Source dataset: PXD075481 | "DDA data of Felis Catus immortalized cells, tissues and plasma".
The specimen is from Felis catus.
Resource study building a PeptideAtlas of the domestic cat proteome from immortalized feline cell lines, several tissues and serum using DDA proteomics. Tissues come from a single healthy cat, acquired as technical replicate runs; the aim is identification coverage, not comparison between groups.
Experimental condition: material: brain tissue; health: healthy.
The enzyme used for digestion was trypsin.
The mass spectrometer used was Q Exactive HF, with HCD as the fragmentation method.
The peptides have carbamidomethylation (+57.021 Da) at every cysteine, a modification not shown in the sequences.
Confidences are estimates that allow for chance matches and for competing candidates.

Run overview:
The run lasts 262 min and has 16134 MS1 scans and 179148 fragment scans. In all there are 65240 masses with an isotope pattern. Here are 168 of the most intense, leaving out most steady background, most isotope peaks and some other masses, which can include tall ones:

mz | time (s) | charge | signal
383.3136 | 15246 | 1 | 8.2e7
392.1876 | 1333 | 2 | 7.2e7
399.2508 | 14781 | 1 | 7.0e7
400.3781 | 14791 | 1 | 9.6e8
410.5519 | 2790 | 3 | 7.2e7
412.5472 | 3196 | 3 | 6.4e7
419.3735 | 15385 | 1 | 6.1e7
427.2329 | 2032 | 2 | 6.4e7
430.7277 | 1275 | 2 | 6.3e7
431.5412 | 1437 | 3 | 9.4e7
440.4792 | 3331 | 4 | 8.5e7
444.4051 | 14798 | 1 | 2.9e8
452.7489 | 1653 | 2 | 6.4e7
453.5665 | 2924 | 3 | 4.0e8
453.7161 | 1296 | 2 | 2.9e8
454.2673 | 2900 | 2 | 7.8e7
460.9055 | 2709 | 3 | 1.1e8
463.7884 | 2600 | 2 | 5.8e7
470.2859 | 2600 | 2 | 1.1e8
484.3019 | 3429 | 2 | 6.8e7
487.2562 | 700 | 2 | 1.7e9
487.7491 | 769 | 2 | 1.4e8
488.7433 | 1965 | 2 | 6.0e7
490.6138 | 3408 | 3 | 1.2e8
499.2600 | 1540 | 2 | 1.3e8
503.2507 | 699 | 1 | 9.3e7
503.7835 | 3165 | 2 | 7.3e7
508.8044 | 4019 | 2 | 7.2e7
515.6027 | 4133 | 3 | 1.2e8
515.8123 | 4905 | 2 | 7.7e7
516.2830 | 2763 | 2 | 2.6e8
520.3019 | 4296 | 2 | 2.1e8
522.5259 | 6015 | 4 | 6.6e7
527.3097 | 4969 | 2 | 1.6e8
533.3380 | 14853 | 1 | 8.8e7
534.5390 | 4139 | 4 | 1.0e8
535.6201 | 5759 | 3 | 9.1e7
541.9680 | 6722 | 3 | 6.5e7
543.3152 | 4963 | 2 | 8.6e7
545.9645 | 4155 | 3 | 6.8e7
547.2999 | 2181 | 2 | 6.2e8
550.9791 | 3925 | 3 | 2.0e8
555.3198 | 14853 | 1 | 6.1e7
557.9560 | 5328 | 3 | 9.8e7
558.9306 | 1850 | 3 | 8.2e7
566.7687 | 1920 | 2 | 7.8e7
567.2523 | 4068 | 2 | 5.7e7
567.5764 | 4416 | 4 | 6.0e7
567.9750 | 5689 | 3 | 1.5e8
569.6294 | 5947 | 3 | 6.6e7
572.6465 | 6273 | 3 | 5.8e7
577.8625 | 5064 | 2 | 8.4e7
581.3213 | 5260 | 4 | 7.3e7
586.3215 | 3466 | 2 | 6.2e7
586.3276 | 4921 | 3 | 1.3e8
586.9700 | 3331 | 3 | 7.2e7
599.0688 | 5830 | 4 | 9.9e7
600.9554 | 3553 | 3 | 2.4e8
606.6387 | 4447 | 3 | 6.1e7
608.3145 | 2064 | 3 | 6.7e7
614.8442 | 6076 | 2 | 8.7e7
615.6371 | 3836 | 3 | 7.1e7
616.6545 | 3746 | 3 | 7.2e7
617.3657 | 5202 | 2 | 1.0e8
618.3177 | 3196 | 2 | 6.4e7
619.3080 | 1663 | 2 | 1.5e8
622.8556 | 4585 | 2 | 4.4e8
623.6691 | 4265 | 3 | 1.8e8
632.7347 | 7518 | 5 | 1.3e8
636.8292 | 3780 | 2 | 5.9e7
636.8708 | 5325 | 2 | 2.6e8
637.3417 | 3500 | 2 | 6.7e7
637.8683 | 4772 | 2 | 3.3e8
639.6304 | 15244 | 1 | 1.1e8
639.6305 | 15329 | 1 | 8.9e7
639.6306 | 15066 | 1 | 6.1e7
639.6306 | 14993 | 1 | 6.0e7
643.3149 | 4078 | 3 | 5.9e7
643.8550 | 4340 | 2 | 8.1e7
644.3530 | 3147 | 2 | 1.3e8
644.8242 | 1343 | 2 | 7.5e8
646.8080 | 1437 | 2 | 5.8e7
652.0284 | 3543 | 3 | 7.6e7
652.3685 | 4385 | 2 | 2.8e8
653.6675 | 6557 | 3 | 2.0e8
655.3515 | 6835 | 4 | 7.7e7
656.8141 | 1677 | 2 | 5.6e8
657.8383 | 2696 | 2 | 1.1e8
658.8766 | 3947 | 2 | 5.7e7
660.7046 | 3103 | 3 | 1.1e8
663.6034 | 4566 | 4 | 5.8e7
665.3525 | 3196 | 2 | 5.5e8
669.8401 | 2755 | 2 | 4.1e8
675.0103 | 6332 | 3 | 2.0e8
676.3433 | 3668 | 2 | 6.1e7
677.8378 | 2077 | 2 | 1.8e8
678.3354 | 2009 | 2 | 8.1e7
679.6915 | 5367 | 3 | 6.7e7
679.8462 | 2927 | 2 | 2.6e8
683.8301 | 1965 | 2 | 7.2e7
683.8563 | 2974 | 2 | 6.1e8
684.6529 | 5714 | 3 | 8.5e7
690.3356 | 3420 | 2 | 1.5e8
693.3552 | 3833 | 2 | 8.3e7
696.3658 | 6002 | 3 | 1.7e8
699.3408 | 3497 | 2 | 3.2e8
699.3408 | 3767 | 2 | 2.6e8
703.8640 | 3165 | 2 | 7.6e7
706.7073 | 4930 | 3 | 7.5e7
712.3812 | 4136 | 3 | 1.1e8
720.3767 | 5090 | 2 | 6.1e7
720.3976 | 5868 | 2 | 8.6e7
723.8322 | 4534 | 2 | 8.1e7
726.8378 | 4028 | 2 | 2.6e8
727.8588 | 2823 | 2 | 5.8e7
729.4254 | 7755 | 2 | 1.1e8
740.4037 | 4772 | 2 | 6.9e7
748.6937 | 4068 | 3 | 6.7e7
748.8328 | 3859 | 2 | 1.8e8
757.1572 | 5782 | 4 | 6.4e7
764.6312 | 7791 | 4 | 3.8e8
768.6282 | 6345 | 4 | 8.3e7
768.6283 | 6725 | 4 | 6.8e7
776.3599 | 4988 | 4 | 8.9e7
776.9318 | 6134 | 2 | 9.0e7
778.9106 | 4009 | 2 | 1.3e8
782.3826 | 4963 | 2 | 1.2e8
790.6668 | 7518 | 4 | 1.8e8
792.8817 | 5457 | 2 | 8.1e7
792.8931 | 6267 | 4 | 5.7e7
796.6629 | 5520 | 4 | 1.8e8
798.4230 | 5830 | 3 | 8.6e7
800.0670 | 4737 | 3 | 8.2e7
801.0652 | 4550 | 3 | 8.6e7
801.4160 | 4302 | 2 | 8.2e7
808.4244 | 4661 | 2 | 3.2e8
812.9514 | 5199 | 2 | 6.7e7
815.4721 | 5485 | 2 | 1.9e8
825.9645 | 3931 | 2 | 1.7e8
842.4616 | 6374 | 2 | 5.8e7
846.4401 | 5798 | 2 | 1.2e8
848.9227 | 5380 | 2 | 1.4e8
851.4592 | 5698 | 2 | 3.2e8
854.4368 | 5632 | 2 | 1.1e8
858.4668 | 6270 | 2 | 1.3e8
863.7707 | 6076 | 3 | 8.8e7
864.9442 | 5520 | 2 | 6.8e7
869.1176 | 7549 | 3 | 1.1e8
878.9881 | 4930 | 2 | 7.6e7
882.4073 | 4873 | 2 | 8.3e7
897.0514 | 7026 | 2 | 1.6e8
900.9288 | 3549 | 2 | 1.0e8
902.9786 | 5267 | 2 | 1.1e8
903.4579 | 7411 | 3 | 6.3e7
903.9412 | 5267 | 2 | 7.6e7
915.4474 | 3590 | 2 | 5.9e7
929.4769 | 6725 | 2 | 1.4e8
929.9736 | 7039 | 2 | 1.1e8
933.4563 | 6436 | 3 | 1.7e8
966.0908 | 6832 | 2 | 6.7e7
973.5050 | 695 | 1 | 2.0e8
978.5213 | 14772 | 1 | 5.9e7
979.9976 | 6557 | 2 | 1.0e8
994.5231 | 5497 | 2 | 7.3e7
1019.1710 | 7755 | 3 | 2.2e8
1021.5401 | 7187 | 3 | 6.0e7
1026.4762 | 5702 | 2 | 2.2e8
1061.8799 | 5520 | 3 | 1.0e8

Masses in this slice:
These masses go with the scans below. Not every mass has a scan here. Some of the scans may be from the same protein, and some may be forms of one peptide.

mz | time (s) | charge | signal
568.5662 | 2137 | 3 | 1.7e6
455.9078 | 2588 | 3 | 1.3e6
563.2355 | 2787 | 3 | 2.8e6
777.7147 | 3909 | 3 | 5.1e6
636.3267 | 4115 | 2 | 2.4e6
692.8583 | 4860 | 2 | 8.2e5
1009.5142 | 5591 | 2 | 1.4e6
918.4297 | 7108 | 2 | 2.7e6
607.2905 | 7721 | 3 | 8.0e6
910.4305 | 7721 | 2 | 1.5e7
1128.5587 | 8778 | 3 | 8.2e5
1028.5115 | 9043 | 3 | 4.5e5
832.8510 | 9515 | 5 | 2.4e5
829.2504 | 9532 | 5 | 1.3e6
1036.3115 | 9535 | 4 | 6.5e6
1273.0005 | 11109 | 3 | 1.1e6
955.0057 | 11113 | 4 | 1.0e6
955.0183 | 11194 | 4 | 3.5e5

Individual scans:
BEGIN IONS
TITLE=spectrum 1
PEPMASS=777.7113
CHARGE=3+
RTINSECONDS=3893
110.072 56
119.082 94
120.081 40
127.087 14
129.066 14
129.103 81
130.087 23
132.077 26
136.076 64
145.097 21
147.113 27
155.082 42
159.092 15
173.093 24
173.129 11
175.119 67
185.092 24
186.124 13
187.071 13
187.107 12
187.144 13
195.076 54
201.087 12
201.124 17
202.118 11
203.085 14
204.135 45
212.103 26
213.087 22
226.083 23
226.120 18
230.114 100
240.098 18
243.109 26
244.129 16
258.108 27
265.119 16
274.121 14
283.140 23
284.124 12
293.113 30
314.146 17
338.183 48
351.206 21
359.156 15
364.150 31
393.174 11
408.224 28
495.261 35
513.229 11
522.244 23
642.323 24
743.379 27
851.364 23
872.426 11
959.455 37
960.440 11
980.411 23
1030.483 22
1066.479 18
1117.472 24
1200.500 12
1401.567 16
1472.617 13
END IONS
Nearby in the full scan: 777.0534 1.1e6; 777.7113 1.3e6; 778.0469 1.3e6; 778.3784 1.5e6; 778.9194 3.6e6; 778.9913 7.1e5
Peak identities: 147.113 (y1), 204.135 (y2), 351.206 (y3), 408.224 (y4), 495.261 (y5), 642.323 (y6), 743.379 (y7), 872.426 (y8), 959.455 (y9), 1030.483 (y10), 173.093 (b2), 129.103 (y1-H2O), 130.087 (y1-NH3), 186.124 (y2-H2O), 187.107 (y2-NH3), 155.082 (b2-H2O), 283.140 (b3-H2O), 284.124 (b3-NH3), 513.229 (b5-H2O), 145.097 (a2), 314.146 (int. ANQ), 359.156 (int. TQE), 120.081 (Imm-F)
Putative peptide: ATQETIDKTANQASETFSGFGK
Probability correct: 99%
Source protein: Adipogenesis regulatory factor (ADIRF, A0ABI7WPW1)

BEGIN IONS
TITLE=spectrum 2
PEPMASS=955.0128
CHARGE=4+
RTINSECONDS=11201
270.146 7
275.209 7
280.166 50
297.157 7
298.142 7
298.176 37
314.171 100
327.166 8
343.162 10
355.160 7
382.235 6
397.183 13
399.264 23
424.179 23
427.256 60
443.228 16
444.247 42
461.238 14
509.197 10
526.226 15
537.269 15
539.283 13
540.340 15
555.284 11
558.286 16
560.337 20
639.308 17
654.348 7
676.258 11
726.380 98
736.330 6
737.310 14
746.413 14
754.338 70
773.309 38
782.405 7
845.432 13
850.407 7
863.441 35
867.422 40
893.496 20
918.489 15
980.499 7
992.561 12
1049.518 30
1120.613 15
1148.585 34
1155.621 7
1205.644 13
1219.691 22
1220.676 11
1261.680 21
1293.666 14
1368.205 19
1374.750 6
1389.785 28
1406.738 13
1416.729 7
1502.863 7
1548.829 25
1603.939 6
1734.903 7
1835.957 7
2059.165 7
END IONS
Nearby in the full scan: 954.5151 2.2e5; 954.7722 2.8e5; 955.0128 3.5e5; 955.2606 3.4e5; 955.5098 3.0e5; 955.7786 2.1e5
Peak identities: 275.209 (y2), 560.337 (y5), 746.413 (y6), 893.496 (y7), 992.561 (y8), 1120.613 (y9), 1219.691 (y10), 1389.785 (y12), 1502.863 (y13), 1603.939 (y14), 2059.165 (y19), 1835.957 (b37 2+), 355.160 (b4-H2O), 555.284 (b6-H2O), 654.348 (b7-H2O), 782.405 (b9-H2O)
Putative peptide: EGSVSIVGAVSPPGGDFSDPVTSATLGIVQVFWGLDKK
Probability correct: 90%
Source protein: V-type proton ATPase catalytic subunit A (ATP6V1A, A0ABI7XGE4)

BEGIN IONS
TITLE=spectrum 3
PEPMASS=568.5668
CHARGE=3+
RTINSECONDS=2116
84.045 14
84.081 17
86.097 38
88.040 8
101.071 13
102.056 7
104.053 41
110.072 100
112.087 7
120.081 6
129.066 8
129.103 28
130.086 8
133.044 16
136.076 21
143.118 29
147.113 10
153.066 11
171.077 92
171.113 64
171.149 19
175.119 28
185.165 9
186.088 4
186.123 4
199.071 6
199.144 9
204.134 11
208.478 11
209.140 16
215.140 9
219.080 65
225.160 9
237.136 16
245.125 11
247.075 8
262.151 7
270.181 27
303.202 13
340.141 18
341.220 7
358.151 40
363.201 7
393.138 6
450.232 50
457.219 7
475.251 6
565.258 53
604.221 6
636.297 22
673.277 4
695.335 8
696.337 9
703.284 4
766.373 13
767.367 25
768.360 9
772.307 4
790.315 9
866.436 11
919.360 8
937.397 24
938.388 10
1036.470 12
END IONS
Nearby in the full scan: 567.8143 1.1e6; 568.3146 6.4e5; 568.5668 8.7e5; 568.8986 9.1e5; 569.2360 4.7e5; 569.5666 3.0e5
Peak identities: 175.119 (y1), 262.151 (y2), 363.201 (y3), 450.232 (y4), 565.258 (y5), 636.297 (y6), 247.075 (b2), 604.221 (b5), 703.284 (b6), 790.315 (b7), 245.125 (y2-NH3), 1036.470 (y10-CH4SO), 772.307 (b7-H2O), 88.040 (a1), 219.080 (a2), 358.151 (int. GYH), 457.219 (int. GYHV), 104.053 (Imm-M), 110.072 (Imm-H), 112.087 (Imm-R-NH3), 136.076 (Imm-Y)
Putative peptide: DMGYHVSM[Oxidation]MADSTSR
Probability correct: 70%
Competing matches: DMGYHVSMM[Oxidation]ADSTSR, 30%
Source protein: V-type proton ATPase catalytic subunit A (ATP6V1A, A0ABI7XGE4)

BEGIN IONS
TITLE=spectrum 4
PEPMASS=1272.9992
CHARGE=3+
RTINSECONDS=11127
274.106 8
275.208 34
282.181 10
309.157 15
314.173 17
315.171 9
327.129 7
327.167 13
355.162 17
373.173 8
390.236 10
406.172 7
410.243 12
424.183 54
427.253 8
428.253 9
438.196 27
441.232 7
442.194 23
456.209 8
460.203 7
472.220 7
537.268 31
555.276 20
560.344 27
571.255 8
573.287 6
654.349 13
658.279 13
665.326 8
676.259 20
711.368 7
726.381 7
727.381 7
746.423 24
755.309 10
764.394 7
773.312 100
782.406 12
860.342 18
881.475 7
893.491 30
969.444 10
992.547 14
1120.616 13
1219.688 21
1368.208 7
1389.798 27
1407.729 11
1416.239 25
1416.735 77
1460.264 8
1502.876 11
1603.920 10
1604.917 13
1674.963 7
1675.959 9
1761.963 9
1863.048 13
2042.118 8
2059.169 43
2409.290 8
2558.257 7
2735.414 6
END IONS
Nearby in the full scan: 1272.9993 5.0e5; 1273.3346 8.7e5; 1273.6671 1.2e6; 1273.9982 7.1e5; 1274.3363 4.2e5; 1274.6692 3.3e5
The same neutral mass as scan 2, in a different charge state. Shared peaks include scan 2's y7, y8, y9, y10, y12, y13, y14 and y19.
Peak identities: 275.208 (y2), 390.236 (y3), 560.344 (y5), 746.423 (y6), 893.491 (y7), 992.547 (y8), 1120.616 (y9), 1219.688 (y10), 1389.798 (y12), 1502.876 (y13), 1603.920 (y14), 1674.963 (y15), 1863.048 (y17), 2059.169 (y19), 1416.239 (y27 2+), 274.106 (b3), 373.173 (b4), 460.203 (b5), 573.287 (b6), 2042.118 (y19-NH3), 1407.729 (y27-NH3 2+), 355.162 (b4-H2O), 442.194 (b5-H2O), 555.276 (b6-H2O), 654.349 (b7-H2O), 711.368 (b8-H2O), 782.406 (b9-H2O), 881.475 (b10-H2O), 309.157 (int. PPGG), 327.129 (int. PGGD), 424.183 (int. PPGGD), 472.220 (int. WGLD), 571.255 (int. PPGGDF), 1416.735 (y27 2+ iso1), 1604.917 (y14 iso1), 1675.959 (y15 iso1)
Putative peptide: EGSVSIVGAVSPPGGDFSDPVTSATLGIVQVFWGLDKK
Probability correct: 99%
Source protein: V-type proton ATPase catalytic subunit A (ATP6V1A, A0ABI7XGE4)

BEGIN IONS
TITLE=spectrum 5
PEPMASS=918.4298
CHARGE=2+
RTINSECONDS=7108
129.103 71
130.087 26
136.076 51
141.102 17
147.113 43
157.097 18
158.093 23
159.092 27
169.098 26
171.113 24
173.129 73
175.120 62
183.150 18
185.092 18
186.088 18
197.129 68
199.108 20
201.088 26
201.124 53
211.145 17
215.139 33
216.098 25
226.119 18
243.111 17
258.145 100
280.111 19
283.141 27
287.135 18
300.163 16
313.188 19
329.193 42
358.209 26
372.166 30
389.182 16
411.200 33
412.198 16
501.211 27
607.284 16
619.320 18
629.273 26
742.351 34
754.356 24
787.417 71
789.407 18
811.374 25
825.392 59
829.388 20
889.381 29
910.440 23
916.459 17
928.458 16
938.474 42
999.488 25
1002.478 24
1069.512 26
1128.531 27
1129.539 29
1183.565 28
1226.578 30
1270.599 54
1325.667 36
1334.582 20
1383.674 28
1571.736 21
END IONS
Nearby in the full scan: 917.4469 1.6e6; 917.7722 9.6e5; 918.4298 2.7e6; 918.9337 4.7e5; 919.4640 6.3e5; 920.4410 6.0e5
Peak identities: 175.120 (y1), 889.381 (y7), 1002.478 (y8), 1334.582 (y11), 201.124 (b2), 258.145 (b3), 389.182 (b4), 158.093 (y1-NH3), 329.193 (y3-CH4SO), 607.284 (y5-CH4SO), 754.356 (y6-CH4SO), 825.392 (y7-CH4SO), 938.474 (y8-CH4SO), 1069.512 (y9-CH4SO), 1183.565 (y10-CH4SO), 1383.674 (y12-CH4SO), 1571.736 (y14-CH4SO), 173.129 (a2), 136.076 (Imm-Y)
Putative peptide: TVGMLSNMIAFYDM[Oxidation]AR
Probability correct: 90%
Source protein: V-type proton ATPase catalytic subunit A (ATP6V1A, A0ABI7XGE4)
Probably mixed in: AYHEQLSVAEITNACFEPANQMVK [z=3] - 147.113 (y1), 372.166 (b3), 501.211 (b4), 619.320 (y5), 629.273 (b5), 742.351 (b6), 787.417 (y7), 829.388 (b7), 916.459 (y8), 928.458 (b8), 999.488 (b9), 1128.531 (b10)

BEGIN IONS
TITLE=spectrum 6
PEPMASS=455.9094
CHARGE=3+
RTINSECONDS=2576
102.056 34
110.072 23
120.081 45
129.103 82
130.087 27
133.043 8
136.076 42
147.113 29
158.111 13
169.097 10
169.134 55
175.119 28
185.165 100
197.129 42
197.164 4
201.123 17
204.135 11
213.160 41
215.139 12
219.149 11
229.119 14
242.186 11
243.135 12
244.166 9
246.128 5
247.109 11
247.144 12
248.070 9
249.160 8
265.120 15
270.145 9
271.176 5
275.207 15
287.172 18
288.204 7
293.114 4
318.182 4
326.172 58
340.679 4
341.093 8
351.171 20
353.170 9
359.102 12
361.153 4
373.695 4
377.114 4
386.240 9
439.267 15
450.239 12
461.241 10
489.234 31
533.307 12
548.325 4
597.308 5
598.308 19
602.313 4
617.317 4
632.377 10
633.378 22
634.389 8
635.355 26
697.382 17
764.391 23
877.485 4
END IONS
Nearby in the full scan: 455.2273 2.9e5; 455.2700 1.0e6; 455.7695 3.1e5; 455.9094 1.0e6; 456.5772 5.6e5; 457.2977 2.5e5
Peak identities: 147.113 (y1), 275.207 (y2), 548.325 (y4), 635.355 (y5), 318.182 (y5 2+), 764.391 (y6), 877.485 (y7), 197.129 (b2), 326.172 (b3), 489.234 (b4), 602.313 (b5), 129.103 (y1-H2O), 130.087 (y1-NH3), 373.695 (y6-H2O 2+), 169.134 (a2), 461.241 (a4), 359.102 (int. ESC-H2O), 361.153 (int. SCL), 377.114 (int. ESC), 102.056 (Imm-E), 133.043 (Imm-C(cam)), 136.076 (Imm-Y)
Putative peptide: PVEYLESCLKK
Probability correct: 99%
Source protein: Nucleoside-diphosphate kinase (AK5, A0ABI7YA28)

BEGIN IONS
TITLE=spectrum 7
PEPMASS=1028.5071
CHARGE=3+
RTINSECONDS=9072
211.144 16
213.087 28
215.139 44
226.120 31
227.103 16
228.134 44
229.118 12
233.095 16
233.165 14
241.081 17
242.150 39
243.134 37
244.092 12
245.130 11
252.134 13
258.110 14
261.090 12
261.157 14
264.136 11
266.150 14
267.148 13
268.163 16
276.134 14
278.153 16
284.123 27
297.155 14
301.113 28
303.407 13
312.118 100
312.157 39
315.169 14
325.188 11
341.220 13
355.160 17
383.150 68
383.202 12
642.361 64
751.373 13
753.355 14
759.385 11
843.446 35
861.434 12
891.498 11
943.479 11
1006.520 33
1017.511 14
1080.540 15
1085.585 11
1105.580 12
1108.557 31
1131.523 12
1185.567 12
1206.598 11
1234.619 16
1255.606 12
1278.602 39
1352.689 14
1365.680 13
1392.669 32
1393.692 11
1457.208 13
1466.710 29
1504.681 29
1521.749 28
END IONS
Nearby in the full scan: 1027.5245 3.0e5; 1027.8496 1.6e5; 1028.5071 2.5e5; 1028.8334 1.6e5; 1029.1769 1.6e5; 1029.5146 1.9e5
Peak identities: 278.153 (y2), 891.498 (y8), 1006.520 (y9), 1105.580 (y10), 1234.619 (y11), 1365.680 (y12), 1466.710 (y13), 301.113 (b3), 1131.523 (b10), 1278.602 (b11), 1504.681 (b13)
Putative peptide: GNEMSEVLRDFPELTMEVDGKVESIMK
Probability correct: 90%
Source protein: V-type proton ATPase catalytic subunit A (ATP6V1A, A0ABI7XGE4)

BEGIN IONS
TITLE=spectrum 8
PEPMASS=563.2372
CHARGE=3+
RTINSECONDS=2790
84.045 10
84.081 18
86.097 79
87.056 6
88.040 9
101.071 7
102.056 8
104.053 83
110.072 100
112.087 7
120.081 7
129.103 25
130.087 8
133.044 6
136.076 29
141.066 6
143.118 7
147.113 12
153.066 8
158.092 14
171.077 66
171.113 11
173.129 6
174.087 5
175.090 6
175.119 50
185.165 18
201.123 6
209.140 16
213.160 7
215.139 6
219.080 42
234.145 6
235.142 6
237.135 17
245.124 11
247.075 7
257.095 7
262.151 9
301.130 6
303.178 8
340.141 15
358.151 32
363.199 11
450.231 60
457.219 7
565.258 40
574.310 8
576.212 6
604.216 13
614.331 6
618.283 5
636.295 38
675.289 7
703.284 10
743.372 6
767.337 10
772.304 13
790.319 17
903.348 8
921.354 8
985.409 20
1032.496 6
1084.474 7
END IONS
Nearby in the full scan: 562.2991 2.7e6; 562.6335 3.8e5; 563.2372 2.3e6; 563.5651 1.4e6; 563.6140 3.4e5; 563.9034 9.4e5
Peak identities: 175.119 (y1), 262.151 (y2), 363.199 (y3), 450.231 (y4), 565.258 (y5), 636.295 (y6), 767.337 (y7), 985.409 (y9), 1084.474 (y10), 247.075 (b2), 604.216 (b5), 703.284 (b6), 790.319 (b7), 921.354 (b8), 158.092 (y1-NH3), 245.124 (y2-NH3), 618.283 (y6-H2O), 772.304 (b7-H2O), 903.348 (b8-H2O), 88.040 (a1), 219.080 (a2), 675.289 (a6), 209.140 (int. HV-CO), 237.135 (int. HV), 301.130 (int. YH), 358.151 (int. GYH), 457.219 (int. GYHV), 104.053 (Imm-M), 110.072 (Imm-H), 112.087 (Imm-R-NH3), 136.076 (Imm-Y)
Putative peptide: DMGYHVSMMADSTSR
Probability correct: 99%
Source protein: V-type proton ATPase catalytic subunit A (ATP6V1A, A0ABI7XGE4)

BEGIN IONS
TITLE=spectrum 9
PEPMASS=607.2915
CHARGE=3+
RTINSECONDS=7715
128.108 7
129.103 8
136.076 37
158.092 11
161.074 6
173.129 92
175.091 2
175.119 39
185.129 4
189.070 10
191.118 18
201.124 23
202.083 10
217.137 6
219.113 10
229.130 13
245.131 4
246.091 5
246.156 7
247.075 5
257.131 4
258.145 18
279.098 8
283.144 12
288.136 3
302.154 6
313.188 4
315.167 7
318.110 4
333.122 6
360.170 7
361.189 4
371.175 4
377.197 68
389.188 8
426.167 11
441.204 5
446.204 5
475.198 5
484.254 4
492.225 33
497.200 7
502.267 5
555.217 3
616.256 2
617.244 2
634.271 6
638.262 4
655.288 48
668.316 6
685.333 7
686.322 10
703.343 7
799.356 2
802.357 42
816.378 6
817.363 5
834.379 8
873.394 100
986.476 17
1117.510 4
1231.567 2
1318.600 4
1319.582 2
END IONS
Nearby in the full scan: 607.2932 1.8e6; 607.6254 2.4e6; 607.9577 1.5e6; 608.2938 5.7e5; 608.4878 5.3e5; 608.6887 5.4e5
Compared with scan 5, the neutral mass is about 15.99 Da lighter. The peaks in common include that scan's b2, b3, b4 and y1. Moved by the same mass: scan 5's y7 to 873.394, y8 to 986.476, y11 to 1318.600.
Peak identities: 175.119 (y1), 246.156 (y2), 377.197 (y3), 492.225 (y4), 655.288 (y5), 802.357 (y6), 873.394 (y7), 986.476 (y8), 1117.510 (y9), 1231.567 (y10), 1318.600 (y11), 201.124 (b2), 258.145 (b3), 389.188 (b4), 502.267 (b5), 703.343 (b7), 834.379 (b8), 158.092 (y1-NH3), 229.130 (y2-NH3), 360.170 (y3-NH3), 475.198 (y4-NH3), 638.262 (y5-NH3), 371.175 (b4-H2O), 484.254 (b5-H2O), 685.333 (b7-H2O), 686.322 (b7-NH3), 816.378 (b8-H2O), 817.363 (b8-NH3), 173.129 (a2), 361.189 (a4), 161.074 (int. GM-CO), 185.129 (int. IA), 189.070 (int. GM), 191.118 (int. AF-CO), 202.083 (int. SN), 217.137 (int. ML-CO), 219.113 (int. AF), 245.131 (int. ML), 246.091 (int. NM), 247.075 (int. DM), 279.098 (int. YD), 288.136 (int. VGM), 302.154 (int. GML), 315.167 (int. LSN), 318.110 (int. DMA), 333.122 (int. SNM), 426.167 (int. FYD), 446.204 (int. MLSN), 136.076 (Imm-Y)
Putative peptide: TVGMLSNMIAFYDMAR
Probability correct: 99%
Source protein: V-type proton ATPase catalytic subunit A (ATP6V1A, A0ABI7XGE4)

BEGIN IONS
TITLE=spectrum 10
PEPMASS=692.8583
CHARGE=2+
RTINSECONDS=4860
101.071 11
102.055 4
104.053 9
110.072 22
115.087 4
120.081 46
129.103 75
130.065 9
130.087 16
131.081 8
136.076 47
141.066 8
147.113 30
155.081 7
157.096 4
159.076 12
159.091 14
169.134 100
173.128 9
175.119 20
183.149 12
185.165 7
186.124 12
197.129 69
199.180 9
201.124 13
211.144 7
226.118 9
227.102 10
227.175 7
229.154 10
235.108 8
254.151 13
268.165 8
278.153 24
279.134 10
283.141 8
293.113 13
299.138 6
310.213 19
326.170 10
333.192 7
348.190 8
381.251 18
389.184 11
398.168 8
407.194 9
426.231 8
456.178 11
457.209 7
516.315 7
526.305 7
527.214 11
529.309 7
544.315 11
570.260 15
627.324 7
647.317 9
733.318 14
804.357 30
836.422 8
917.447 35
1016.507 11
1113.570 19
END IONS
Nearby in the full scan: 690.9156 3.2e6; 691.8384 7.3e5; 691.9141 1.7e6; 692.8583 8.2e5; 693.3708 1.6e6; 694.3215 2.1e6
Peak identities: 147.113 (y1), 278.153 (y2), 407.194 (y3), 570.260 (y4), 733.318 (y5), 804.357 (y6), 917.447 (y7), 1016.507 (y8), 1113.570 (y9), 159.076 (b2), 129.103 (y1-H2O), 130.087 (y1-NH3), 389.184 (y3-H2O), 141.066 (b2-H2O), 254.151 (b3-H2O), 131.081 (a2), 310.213 (int. IPV), 348.190 (int. IAY), 381.251 (int. PVIA), 398.168 (int. AYY), 456.178 (int. YYE), 527.214 (int. AYYE), 544.315 (int. PVIAY), 102.055 (Imm-E), 104.053 (Imm-M), 136.076 (Imm-Y)
Putative peptide: ASIPVIAYYEMK
Probability correct: 99%
Source protein: Nucleoside-diphosphate kinase (AK5, A0ABI7YA28)

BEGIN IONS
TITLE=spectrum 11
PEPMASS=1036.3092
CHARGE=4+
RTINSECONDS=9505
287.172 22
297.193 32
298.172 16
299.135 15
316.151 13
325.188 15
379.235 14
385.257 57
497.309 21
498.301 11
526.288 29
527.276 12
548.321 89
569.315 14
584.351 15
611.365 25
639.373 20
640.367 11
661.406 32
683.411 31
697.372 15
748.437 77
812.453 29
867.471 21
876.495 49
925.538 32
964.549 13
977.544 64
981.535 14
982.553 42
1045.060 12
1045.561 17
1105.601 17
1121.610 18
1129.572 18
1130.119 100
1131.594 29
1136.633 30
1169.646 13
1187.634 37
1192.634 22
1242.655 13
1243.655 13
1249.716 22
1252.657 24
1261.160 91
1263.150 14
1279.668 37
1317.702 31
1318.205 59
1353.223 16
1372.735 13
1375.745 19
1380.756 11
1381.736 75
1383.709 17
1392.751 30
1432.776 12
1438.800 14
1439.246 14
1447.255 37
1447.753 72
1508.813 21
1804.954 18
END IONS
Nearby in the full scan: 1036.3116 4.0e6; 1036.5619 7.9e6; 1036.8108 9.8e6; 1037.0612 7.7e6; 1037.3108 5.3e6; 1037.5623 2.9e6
Peak identities: 385.257 (y3), 548.321 (y4), 661.406 (y5), 748.437 (y6), 876.495 (y7), 977.544 (y8), 1105.601 (y9), 1192.634 (y10), 1279.668 (y11), 1392.751 (y12), 1804.954 (y16), 1045.060 (y18 2+), 1130.119 (y20 2+), 1187.634 (y21 2+), 1261.160 (y22 2+), 1317.702 (y23 2+), 1353.223 (y24 2+), 1381.736 (y25 2+), 1447.255 (y26 2+), 287.172 (b3), 497.309 (b5), 683.411 (b7), 812.453 (b8), 925.538 (b9), 982.553 (b10), 1136.633 (b12), 1249.716 (b13), 1380.756 (b14), 1508.813 (b16), 1169.646 (b23 2+), 1375.745 (b27 2+), 1252.657 (y22-NH3 2+), 1372.735 (y25-H2O 2+), 964.549 (b10-H2O), 316.151 (int. SVE), 325.188 (int. LGPG), 526.288 (int. PLSVE), 639.373 (int. PLSVEL), 1045.561 (y18 2+ iso1), 1318.205 (y23 2+ iso1), 1447.753 (y26 2+ iso1)
Putative peptide: TGKPLSVELGPGIMGAIFDGIQRPLSDISSQTQSIYIPR
Probability correct: 99%
Source protein: V-type proton ATPase catalytic subunit A (ATP6V1A, A0ABI7XGE4)

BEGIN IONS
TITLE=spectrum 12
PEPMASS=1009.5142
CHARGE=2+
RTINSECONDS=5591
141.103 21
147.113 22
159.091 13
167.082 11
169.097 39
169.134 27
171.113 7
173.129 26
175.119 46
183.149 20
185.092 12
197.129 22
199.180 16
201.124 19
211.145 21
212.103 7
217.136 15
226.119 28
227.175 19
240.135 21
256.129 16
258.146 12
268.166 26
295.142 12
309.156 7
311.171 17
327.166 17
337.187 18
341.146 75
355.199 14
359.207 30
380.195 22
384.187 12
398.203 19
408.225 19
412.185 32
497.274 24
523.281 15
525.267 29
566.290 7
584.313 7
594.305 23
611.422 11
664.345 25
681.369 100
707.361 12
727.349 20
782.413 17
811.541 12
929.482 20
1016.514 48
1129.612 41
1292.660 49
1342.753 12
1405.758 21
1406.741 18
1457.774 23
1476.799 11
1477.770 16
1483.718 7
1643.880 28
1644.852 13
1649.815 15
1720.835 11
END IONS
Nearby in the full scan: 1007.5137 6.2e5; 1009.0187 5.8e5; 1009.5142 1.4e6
Peak identities: nothing assigned
Putative peptide: not identified

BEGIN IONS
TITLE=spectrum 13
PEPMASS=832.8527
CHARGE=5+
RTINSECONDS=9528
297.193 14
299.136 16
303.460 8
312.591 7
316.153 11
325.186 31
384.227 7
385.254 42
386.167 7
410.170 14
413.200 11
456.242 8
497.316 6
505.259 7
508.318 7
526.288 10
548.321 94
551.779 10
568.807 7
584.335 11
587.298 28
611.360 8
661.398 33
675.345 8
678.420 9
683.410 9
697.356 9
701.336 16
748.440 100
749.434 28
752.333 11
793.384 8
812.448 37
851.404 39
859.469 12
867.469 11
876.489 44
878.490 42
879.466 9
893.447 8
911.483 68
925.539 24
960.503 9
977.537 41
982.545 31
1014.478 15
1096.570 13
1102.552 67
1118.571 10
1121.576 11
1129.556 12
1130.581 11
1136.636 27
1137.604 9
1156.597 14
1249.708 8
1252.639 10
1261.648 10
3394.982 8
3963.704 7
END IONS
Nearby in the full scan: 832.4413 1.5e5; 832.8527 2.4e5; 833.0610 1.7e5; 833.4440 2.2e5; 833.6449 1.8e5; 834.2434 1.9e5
Peak identities: 385.254 (y3), 548.321 (y4), 661.398 (y5), 748.440 (y6), 876.489 (y7), 977.537 (y8), 384.227 (b4), 497.316 (b5), 584.335 (b6), 683.410 (b7), 812.448 (b8), 925.539 (b9), 982.545 (b10), 1136.636 (b12), 1249.708 (b13), 960.503 (b28 3+), 1137.604 (b33 3+), 859.469 (y7-NH3), 1261.648 (y11-H2O), 1121.576 (y20-NH3 2+), 1252.639 (y22-NH3 2+), 325.186 (int. LGPG), 413.200 (int. PLSD), 526.288 (int. PLSVE)
Putative peptide: TGKPLSVELGPGIM[Oxidation]GAIFDGIQRPLSDISSQTQSIYIPR picked at isotope +2
Probability correct: 75%
Competing matches: TGKPLSVELGPGIM[Oxidation]GAIFDGIQ[Deamidated]RPLSDISSQTQSIYIPR picked at isotope +1, 10%; TGKPLSVELGPGIM[Oxidation]GAIFDGIQRPLSDISSQ[Deamidated]TQSIYIPR picked at isotope +1, 5%
Source protein: V-type proton ATPase catalytic subunit A (ATP6V1A, A0ABI7XGE4)

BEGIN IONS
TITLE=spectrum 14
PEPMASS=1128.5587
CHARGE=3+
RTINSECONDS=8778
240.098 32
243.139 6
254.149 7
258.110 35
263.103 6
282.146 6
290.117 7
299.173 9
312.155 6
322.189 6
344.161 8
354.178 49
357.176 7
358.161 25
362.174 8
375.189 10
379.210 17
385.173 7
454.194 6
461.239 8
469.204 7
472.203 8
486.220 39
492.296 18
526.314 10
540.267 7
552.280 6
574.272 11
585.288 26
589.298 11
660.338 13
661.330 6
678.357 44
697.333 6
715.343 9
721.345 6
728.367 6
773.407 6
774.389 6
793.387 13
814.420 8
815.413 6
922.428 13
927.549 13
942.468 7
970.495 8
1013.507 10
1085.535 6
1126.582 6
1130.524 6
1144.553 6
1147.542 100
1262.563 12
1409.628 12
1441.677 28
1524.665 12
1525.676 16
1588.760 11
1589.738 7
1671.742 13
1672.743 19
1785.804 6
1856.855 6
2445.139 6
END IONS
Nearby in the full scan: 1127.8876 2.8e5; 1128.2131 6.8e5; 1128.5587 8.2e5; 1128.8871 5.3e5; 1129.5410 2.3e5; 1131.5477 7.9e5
Peak identities: 526.314 (y4), 728.367 (y6), 970.495 (y8), 1085.535 (y9), 1441.677 (y12), 721.345 (y12 2+), 1588.760 (y13), 290.117 (b3), 1144.553 (b10)
Putative peptide: TGMLEELQLEPGVVQGLFPCVDELSDIHTR picked at isotope +1
Probability correct: 75%
Competing matches: TGMLEELQLEPGVVQ[Deamidated]GLFPCVDELSDIHTR, 10%
Source protein: Rho guanine nucleotide exchange factor 2 (ARHGEF2, A0ABI7XCH7)

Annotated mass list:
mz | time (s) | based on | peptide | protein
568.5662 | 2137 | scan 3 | DMGYHVSM[Oxidation]MADSTSR (site uncertain) | ATP6V1A
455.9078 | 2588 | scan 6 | PVEYLESCLKK | AK5
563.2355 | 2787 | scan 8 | DMGYHVSMMADSTSR | ATP6V1A
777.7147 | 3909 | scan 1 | ATQETIDKTANQASETFSGFGK | ADIRF
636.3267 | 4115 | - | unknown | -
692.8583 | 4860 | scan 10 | ASIPVIAYYEMK | AK5
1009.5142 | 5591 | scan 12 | unknown | -
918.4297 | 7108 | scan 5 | TVGMLSNMIAFYDM[Oxidation]AR | ATP6V1A
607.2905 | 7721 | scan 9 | TVGMLSNMIAFYDMAR | ATP6V1A
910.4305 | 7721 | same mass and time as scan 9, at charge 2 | TVGMLSNMIAFYDMAR | ATP6V1A
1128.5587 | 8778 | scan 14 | TGMLEELQLEPGVVQGLFPCVDELSDIHTR picked at isotope +1 (uncertain) | ARHGEF2
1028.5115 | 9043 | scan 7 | GNEMSEVLRDFPELTMEVDGKVESIMK | ATP6V1A
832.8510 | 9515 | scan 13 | TGKPLSVELGPGIM[Oxidation]GAIFDGIQRPLSDISSQTQSIYIPR picked at isotope +2 (uncertain) | ATP6V1A
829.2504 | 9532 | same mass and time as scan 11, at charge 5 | TGKPLSVELGPGIMGAIFDGIQRPLSDISSQTQSIYIPR | ATP6V1A
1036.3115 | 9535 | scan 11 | TGKPLSVELGPGIMGAIFDGIQRPLSDISSQTQSIYIPR | ATP6V1A
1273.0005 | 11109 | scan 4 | EGSVSIVGAVSPPGGDFSDPVTSATLGIVQVFWGLDKK | ATP6V1A
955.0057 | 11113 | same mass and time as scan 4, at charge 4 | EGSVSIVGAVSPPGGDFSDPVTSATLGIVQVFWGLDKK | ATP6V1A
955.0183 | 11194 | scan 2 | EGSVSIVGAVSPPGGDFSDPVTSATLGIVQVFWGLDKK | ATP6V1A

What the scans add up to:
- Scans 2, 3, 4, 5, 7, 8, 9, 11 and 13: 5 peptides of V-type proton ATPase catalytic subunit A (ATP6V1A, A0ABI7XGE4). These scans cover residues 83-121, 282-308, 340-354, 402-439 and 538-553 of its 618 residues.
- Scans 6 and 10: 2 peptides of Nucleoside-diphosphate kinase (AK5, A0ABI7YA28). These scans cover residues 34-44 and 500-511 of its 538 residues.